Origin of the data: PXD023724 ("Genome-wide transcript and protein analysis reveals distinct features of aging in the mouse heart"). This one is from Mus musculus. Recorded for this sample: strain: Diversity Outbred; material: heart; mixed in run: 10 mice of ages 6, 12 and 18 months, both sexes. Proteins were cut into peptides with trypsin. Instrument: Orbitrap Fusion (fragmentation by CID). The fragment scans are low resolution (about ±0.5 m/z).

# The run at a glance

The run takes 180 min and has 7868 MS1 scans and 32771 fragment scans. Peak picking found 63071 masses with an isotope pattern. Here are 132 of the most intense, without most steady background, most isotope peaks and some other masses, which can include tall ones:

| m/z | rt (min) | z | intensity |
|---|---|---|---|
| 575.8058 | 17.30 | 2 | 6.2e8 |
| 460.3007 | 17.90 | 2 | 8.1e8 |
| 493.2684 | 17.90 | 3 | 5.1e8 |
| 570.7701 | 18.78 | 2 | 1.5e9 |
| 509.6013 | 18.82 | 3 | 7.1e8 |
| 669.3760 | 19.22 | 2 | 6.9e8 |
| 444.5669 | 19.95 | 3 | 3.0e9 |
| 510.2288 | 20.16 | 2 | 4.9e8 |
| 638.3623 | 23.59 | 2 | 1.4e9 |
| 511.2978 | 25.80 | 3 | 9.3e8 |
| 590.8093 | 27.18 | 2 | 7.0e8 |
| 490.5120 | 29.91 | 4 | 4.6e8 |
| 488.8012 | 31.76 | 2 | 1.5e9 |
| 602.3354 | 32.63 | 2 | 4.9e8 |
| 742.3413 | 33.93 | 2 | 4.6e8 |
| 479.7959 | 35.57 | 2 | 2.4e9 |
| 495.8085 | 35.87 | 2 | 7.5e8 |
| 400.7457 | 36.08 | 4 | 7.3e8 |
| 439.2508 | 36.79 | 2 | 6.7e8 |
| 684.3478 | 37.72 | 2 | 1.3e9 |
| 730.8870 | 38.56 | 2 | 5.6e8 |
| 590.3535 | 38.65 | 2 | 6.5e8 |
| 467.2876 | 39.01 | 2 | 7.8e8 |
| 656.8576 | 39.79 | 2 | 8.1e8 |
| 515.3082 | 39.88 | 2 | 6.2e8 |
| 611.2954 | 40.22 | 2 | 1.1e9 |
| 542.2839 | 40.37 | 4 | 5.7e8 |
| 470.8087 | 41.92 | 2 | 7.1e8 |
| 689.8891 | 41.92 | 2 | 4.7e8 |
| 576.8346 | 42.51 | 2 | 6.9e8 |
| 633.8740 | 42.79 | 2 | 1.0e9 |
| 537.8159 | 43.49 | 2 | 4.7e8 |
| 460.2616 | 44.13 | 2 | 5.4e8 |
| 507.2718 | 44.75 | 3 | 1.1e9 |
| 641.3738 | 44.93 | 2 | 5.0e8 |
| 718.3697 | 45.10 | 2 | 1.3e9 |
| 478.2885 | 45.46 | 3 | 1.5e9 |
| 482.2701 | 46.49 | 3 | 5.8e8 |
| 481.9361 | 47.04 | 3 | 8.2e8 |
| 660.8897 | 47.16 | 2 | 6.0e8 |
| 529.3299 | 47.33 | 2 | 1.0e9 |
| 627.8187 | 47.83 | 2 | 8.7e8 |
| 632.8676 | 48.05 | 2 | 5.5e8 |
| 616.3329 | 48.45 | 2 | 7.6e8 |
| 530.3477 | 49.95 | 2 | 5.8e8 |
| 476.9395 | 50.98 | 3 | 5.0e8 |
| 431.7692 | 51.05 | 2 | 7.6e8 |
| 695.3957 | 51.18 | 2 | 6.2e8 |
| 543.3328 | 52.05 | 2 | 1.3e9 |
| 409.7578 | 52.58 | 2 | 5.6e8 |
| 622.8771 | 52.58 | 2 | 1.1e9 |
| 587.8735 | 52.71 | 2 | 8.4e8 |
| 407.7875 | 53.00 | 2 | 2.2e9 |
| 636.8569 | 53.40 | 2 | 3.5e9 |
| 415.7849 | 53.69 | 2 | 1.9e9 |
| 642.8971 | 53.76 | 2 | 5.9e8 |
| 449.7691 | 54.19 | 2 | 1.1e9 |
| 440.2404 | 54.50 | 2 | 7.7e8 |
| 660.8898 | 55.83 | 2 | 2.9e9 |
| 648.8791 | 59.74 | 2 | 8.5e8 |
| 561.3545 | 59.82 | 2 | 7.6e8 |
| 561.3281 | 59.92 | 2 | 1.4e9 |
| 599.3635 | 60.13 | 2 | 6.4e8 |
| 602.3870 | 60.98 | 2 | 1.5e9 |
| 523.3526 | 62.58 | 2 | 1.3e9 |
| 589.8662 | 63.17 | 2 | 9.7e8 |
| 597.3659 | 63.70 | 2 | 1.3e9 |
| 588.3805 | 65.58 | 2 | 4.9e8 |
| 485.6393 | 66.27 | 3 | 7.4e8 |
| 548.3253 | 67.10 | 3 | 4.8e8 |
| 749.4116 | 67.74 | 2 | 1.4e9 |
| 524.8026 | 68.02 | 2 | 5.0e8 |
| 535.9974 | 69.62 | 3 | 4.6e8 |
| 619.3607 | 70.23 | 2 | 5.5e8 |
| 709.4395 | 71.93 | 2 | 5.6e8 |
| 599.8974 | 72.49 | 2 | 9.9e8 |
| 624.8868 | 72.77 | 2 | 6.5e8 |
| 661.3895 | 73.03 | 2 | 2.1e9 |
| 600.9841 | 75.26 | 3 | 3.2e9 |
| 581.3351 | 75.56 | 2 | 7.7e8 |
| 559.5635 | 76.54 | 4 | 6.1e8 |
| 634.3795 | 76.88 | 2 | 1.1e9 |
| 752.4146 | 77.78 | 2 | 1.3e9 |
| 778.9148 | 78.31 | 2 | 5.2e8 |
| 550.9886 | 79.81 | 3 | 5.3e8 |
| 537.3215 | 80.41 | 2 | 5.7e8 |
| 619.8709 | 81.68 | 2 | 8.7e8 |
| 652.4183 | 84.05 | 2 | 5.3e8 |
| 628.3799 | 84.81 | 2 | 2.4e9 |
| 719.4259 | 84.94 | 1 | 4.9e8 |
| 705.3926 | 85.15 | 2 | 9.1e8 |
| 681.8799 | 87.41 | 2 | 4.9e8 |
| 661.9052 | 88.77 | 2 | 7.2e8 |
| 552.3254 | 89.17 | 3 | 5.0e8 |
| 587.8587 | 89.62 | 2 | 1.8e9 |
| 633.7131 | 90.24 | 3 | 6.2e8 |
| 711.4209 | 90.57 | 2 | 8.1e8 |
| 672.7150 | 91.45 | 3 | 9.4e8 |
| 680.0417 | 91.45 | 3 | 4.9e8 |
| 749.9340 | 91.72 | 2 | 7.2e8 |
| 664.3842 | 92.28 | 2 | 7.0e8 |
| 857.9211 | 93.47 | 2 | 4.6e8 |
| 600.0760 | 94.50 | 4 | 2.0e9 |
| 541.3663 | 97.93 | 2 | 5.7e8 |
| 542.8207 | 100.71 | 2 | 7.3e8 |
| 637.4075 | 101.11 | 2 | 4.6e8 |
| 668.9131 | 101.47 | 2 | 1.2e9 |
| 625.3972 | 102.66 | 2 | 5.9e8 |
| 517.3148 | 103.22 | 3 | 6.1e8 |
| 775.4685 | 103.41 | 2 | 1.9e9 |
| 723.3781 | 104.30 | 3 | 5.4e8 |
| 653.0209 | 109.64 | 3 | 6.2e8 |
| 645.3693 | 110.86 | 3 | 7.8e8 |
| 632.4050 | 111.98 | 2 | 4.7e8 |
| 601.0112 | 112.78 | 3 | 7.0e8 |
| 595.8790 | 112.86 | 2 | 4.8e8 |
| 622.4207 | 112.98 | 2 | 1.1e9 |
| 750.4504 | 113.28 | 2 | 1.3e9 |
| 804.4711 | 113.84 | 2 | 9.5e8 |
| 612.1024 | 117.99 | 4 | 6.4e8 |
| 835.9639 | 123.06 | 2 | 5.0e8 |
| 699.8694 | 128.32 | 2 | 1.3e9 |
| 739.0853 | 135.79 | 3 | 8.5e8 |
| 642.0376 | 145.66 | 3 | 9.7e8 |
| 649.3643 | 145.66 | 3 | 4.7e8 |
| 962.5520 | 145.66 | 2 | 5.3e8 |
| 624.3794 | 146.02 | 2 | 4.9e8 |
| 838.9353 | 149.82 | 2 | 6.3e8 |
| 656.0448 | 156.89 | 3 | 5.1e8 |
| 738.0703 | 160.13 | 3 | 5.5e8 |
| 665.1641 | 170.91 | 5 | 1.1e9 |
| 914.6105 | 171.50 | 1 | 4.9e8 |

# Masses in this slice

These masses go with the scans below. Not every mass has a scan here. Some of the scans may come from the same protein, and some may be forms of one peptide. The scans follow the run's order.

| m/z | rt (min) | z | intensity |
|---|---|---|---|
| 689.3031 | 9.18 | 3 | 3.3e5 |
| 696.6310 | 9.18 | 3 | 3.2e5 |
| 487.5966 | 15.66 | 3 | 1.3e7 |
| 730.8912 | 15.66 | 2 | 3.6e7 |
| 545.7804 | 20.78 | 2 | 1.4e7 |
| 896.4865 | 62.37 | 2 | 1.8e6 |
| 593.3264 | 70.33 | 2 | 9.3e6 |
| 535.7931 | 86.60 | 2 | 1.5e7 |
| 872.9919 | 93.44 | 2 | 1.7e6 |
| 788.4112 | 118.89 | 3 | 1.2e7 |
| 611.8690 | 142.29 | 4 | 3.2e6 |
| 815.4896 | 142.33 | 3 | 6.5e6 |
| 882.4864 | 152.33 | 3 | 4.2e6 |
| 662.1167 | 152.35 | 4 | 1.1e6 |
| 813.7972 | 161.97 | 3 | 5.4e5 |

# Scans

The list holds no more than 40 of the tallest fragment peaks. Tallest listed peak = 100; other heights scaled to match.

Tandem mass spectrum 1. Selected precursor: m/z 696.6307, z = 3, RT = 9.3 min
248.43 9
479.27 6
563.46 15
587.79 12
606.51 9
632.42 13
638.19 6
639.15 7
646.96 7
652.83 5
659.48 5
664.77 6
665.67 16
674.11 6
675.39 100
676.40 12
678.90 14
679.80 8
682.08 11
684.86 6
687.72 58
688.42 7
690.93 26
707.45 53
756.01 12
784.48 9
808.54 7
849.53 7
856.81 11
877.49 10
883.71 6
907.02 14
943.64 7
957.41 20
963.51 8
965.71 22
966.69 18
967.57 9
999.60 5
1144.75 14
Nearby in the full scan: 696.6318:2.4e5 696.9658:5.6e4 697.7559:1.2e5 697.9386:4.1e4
ID: [+229.1629]-ENSDSSNPENQNMNTR + a sodium ion in place of a proton (+21.982 Da) (site open)
P(correct): 0.40
Peak annotations: 563.46 = y9^2, 606.51 = b9^2, 675.39 = b4, 676.40 = b4 M+1, 690.93 = precursor-H2O^3, 707.45 = y12^2, 756.01 = y13-H2O^2, 784.48 = b12^2, 808.54 = y14^2, 849.53 = b6, 877.49 = y7, 907.02 = b14^2, 957.41 = b15^2, 963.51 = b7

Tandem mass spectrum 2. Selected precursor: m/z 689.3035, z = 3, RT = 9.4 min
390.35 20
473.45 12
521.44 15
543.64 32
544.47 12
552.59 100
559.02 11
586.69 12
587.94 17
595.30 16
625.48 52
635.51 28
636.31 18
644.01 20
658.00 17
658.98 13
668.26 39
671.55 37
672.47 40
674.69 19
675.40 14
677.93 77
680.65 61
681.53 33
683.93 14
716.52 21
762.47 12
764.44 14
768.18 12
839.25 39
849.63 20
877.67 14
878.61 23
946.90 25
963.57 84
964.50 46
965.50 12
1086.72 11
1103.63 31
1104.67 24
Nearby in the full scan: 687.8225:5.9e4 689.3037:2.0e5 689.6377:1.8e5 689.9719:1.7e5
ID: [+229.1629]-ENSDSSNPENQNMNTR
P(correct): 0.99
Peak annotations: 390.35 = y3, 473.45 = b2, 521.44 = y4, 552.59 = y9^2, 595.30 = b9^2, 635.51 = y5, 675.40 = b4, 716.52 = b11^2, 762.47 = b5, 764.44 = b12-H2O^2, 839.25 = b13^2, 849.63 = b6, 963.57 = b7, 964.50 = b7 M+1, 1103.63 = y9, 1104.67 = y9 M+1

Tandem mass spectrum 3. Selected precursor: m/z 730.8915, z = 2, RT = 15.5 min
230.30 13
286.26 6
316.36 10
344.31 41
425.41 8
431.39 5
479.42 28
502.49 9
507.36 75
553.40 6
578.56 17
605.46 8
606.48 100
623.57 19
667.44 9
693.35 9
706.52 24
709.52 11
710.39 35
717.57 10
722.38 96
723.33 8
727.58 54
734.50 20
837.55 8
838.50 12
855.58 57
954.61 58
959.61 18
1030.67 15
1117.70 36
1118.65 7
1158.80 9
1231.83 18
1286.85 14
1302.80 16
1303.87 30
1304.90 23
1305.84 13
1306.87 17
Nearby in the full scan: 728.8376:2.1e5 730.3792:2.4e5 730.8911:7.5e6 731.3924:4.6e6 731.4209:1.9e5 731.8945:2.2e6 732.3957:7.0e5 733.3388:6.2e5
ID: [+229.1629]-NYVQPQAQQR
P(correct): 0.99
Peak annotations: 286.26 = y2-NH3, 316.36 = a1, 344.31 = b1, 431.39 = y3, 479.42 = a2, 502.49 = y4, 507.36 = b2, 578.56 = a3, 606.48 = b3, 706.52 = a4, 709.52 = y6-H2O, 717.57 = b4-NH3, 722.38 = precursor-H2O^2, 727.58 = y6, 734.50 = b4, 837.55 = y7-H2O, 838.50 = y7-NH3, 855.58 = y7, 954.61 = y8, 959.61 = b6, 1030.67 = b7, 1117.70 = y9, 1118.65 = y9 M+1, 1158.80 = b8, 1286.85 = b9

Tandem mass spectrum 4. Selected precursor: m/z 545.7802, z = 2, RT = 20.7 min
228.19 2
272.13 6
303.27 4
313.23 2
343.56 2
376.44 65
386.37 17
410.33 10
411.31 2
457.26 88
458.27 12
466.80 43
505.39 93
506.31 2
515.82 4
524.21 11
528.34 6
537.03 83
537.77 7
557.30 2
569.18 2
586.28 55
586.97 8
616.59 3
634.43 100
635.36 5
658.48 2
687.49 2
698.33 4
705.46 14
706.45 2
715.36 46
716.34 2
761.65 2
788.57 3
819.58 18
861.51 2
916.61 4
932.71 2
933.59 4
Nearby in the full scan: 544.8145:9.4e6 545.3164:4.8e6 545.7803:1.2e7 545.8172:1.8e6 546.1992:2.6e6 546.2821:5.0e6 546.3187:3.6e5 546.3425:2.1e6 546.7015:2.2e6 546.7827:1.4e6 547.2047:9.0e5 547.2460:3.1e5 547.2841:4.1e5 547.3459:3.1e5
ID: [+42.0106]-GAGASAEEK[+229.1629]
P(correct): 0.95
Peak annotations: 228.19 = b3, 376.44 = y1, 386.37 = b5, 457.26 = b6, 458.27 = b6 M+1, 505.39 = y2, 506.31 = y2 M+1, 537.03 = precursor-H2O^2, 586.28 = b7, 634.43 = y3, 635.36 = y3 M+1, 687.49 = y4-H2O, 698.33 = b8-NH3, 705.46 = y4, 706.45 = y4 M+1, 715.36 = b8, 716.34 = b8 M+1

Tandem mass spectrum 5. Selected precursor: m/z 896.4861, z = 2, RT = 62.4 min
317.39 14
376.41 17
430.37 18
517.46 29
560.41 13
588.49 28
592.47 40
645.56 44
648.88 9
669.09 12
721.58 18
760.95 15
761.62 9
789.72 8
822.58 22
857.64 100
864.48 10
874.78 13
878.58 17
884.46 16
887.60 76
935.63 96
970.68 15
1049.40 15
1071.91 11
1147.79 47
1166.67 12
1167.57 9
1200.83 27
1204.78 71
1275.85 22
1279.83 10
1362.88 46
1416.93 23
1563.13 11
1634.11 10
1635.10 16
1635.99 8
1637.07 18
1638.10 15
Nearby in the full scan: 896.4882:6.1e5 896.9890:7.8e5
ID: [+229.1629]-SLSAGPDLTESEK[+229.1629]
P(correct): 0.99
Peak annotations: 317.39 = b1, 376.41 = y1, 430.37 = b2, 517.46 = b3, 560.41 = a4, 588.49 = b4, 592.47 = y3, 645.56 = b5, 721.58 = y4, 822.58 = y5, 857.64 = b7, 887.60 = precursor-H2O^2, 935.63 = y6, 970.68 = b8, 1147.79 = y8, 1200.83 = b10, 1204.78 = y9, 1275.85 = y10, 1362.88 = y11, 1416.93 = b12

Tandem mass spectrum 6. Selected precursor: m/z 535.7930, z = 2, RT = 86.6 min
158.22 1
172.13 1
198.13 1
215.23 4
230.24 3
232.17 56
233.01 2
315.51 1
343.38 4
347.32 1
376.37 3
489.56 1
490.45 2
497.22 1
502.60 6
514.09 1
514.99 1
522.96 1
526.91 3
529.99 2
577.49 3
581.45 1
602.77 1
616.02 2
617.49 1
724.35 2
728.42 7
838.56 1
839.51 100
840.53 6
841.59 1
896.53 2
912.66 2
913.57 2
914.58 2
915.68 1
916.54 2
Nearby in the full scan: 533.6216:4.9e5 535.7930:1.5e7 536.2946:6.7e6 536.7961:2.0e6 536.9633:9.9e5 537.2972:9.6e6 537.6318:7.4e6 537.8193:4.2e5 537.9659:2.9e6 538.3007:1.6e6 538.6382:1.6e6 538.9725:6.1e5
ID: [+229.1629]-IFSFDGR
P(correct): 0.99
Peak annotations: 215.23 = y2-NH3, 232.17 = y2, 343.38 = b1, 490.45 = b2, 526.91 = precursor-H2O^2, 577.49 = b3, 728.42 = y6, 839.51 = b5, 840.53 = b5 M+1, 896.53 = b6

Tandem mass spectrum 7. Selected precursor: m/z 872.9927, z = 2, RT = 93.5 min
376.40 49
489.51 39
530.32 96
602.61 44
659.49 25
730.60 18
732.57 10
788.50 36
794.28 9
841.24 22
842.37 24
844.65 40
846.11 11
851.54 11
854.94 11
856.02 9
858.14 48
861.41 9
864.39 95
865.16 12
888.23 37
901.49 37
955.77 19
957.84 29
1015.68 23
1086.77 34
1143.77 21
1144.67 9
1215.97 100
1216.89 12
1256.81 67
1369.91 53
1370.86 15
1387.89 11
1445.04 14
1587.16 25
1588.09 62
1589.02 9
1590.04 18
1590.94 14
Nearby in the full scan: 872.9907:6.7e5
ID: [+229.1629]-ANDEELNQLLK[+229.1629]
P(correct): 0.99
Peak annotations: 376.40 = y1, 489.51 = y2, 530.32 = b3, 602.61 = y3, 659.49 = b4, 730.60 = y4, 788.50 = b5, 844.65 = y5, 864.39 = precursor-H2O^2, 901.49 = b6, 957.84 = y6, 1015.68 = b7, 1086.77 = y7, 1143.77 = b8, 1144.67 = b8 M+1, 1215.97 = y8, 1216.89 = y8 M+1, 1256.81 = b9, 1369.91 = b10, 1370.86 = b10 M+1, 1445.04 = y10

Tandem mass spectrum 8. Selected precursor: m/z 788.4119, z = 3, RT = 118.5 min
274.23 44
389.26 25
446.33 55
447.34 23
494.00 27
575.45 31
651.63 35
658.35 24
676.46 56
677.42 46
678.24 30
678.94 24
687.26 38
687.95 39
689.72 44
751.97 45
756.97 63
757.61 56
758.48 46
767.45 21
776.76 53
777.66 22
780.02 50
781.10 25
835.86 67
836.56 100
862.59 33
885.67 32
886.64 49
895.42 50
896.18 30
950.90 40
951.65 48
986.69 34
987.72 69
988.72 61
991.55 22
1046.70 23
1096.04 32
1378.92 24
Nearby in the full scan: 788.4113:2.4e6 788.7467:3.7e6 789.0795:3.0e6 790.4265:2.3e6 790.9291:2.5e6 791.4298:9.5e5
ID: [+229.1629]-DVITVQTPAFAESVTEGDVR
P(correct): 0.99
Peak annotations: 274.23 = y2, 389.26 = y3, 446.33 = y4, 494.00 = b7^2, 575.45 = y5, 651.63 = b10^2, 658.35 = b4 or y6-H2O, 676.46 = y6, 687.26 = b11^2, 689.72 = y13^2, 757.61 = b5, 862.59 = y8, 885.67 = b6, 895.42 = b15^2, 986.69 = b7, 991.55 = y9

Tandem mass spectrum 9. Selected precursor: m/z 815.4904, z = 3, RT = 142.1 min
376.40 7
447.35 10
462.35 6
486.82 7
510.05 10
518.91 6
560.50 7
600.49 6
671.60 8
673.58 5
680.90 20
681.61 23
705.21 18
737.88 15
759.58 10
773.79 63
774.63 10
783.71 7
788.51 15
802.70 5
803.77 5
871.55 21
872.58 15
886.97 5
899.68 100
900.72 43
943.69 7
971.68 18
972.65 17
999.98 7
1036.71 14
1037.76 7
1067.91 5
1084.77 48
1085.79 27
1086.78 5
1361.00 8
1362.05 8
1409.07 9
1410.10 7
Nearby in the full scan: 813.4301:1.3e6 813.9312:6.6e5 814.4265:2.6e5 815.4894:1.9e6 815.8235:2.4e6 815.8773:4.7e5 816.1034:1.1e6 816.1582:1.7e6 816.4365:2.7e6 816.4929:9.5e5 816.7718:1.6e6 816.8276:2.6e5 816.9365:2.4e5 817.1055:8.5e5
ID: [+229.1629]-GVTIASGGVLPNIHPELLAK[+229.1629]
P(correct): 0.99
Peak annotations: 376.40 = y1, 447.35 = y2, 518.91 = y7^2, 560.50 = y3, 600.49 = b4, 671.60 = b5, 673.58 = y4, 680.90 = y10^2, 705.21 = b13^2, 737.88 = y11^2, 773.79 = b14^2, 802.70 = y5, 899.68 = y6, 900.72 = y6 M+1, 971.68 = b9, 1036.71 = y7, 1037.76 = y7 M+1, 1084.77 = b10, 1085.79 = b10 M+1, 1361.00 = y10, 1362.05 = y10 M+1, 1409.07 = b13, 1410.10 = b13 M+1

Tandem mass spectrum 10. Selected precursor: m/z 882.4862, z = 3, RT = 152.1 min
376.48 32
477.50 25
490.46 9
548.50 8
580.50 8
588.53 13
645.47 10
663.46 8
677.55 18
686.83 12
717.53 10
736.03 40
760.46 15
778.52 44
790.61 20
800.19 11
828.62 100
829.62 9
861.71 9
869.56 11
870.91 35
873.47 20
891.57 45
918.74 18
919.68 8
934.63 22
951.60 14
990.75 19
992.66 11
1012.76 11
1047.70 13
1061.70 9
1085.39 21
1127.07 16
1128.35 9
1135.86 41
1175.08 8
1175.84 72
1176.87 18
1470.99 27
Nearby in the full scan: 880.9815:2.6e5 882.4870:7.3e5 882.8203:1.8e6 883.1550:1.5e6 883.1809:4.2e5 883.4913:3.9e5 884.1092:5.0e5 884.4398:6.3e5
ID: [+229.1629]-ASAFALQEQPVVNAVIDDATK[+229.1629]
P(correct): 0.99
Peak annotations: 376.48 = y1, 477.50 = y2, 548.50 = y3, 588.53 = b4-H2O or y9^2, 645.47 = y4-H2O, 663.46 = y4, 677.55 = b5, 686.83 = b11^2, 736.03 = b12^2 or y12^2, 760.46 = y5-H2O, 778.52 = y5, 790.61 = b6, 800.19 = y13^2, 828.62 = b14^2, 891.57 = y6, 918.74 = b7, 919.68 = b7 M+1, 934.63 = b16^2, 990.75 = y7, 1047.70 = b8, 1061.70 = y8, 1085.39 = b19^2 or y18-H2O^2, 1135.86 = b20^2, 1175.84 = y9, 1176.87 = y9 M+1, 1470.99 = y12 or b12

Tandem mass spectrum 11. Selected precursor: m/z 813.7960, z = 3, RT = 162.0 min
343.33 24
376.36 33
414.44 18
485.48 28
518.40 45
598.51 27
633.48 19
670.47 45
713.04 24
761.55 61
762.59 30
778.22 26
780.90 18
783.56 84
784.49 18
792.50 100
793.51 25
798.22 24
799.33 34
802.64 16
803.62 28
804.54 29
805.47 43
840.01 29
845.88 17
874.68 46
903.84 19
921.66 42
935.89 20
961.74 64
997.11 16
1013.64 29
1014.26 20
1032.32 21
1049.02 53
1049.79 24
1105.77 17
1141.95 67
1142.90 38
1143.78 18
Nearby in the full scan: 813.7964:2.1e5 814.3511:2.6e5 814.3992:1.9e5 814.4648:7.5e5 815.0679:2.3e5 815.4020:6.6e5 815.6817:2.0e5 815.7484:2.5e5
ID: [+229.1629]-IAALYIPESSQVIGLDAAK[+229.1629] + a sodium ion in place of a proton (+21.982 Da) (site open)
P(correct): 0.90
Peak annotations: 343.33 = b1, 376.36 = y1, 414.44 = b2, 485.48 = b3, 518.40 = y3, 598.51 = b4, 633.48 = y4, 713.04 = b11^2, 761.55 = b5, 783.56 = y13^2, 803.62 = y6, 840.01 = y14^2, 874.68 = b6, 921.66 = y15^2, 961.74 = b16^2, 997.11 = b17^2, 1013.64 = y17^2, 1049.02 = y18^2

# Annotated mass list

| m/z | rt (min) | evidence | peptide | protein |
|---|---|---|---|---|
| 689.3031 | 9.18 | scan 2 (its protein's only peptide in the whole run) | [+229.1629]-ENSDSSNPENQNMNTR | Ppp1r3a (rests on one peptide) |
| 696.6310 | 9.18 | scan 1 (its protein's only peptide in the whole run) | [+229.1629]-ENSDSSNPENQNMNTR with a sodium ion in place of a proton (+21.982 Da) (unlocalised) (only a guess) | Ppp1r3a, if the peptide is right (rests on one peptide) |
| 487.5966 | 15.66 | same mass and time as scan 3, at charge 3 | [+229.1629]-NYVQPQAQQR | Sorbs1 |
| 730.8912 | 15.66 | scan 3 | [+229.1629]-NYVQPQAQQR | Sorbs1 |
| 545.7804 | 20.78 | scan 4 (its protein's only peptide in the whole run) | [+42.0106]-GAGASAEEK[+229.1629] | Gnat1 (rests on one peptide) |
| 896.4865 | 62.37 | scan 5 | [+229.1629]-SLSAGPDLTESEK[+229.1629] | Sorbs1 |
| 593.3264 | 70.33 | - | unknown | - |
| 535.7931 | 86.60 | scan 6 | [+229.1629]-IFSFDGR | Col18a1 |
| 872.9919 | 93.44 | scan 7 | [+229.1629]-ANDEELNQLLK[+229.1629] | Macroh2a1 (or a close relative) |
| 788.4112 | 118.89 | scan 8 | [+229.1629]-DVITVQTPAFAESVTEGDVR | Dlst |
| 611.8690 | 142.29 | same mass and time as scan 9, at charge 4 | [+229.1629]-GVTIASGGVLPNIHPELLAK[+229.1629] | Macroh2a1 |
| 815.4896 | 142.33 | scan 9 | [+229.1629]-GVTIASGGVLPNIHPELLAK[+229.1629] | Macroh2a1 |
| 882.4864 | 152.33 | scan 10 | [+229.1629]-ASAFALQEQPVVNAVIDDATK[+229.1629] | Dlst |
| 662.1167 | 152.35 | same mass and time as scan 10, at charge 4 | [+229.1629]-ASAFALQEQPVVNAVIDDATK[+229.1629] | Dlst |
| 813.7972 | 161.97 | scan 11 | [+229.1629]-IAALYIPESSQVIGLDAAK[+229.1629] with a sodium ion in place of a proton (+21.982 Da); the site is not settled | Dst |

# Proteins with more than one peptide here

- Scans 3 and 5: 2 peptides of C-Cbl associated protein (Sorbs1, A0A1L7NR63). These scans cover residues 666-688 of its 760 residues.
- Scans 7 and 9: 2 peptides of Core histone macro-H2A.1 (Macroh2a1, Q9QZQ8). These scans cover residues 86-116 of its 369 residues. 1 of the peptides could also come from a close relative.
- Scans 8 and 10: 2 peptides of Dihydrolipoyllysine-residue succinyltransferase component of 2-oxoglutarate dehydrogenase complex, mitochondrial (Dlst, Q9D2G2). These scans cover residues 70-89 and 288-308 of its 454 residues.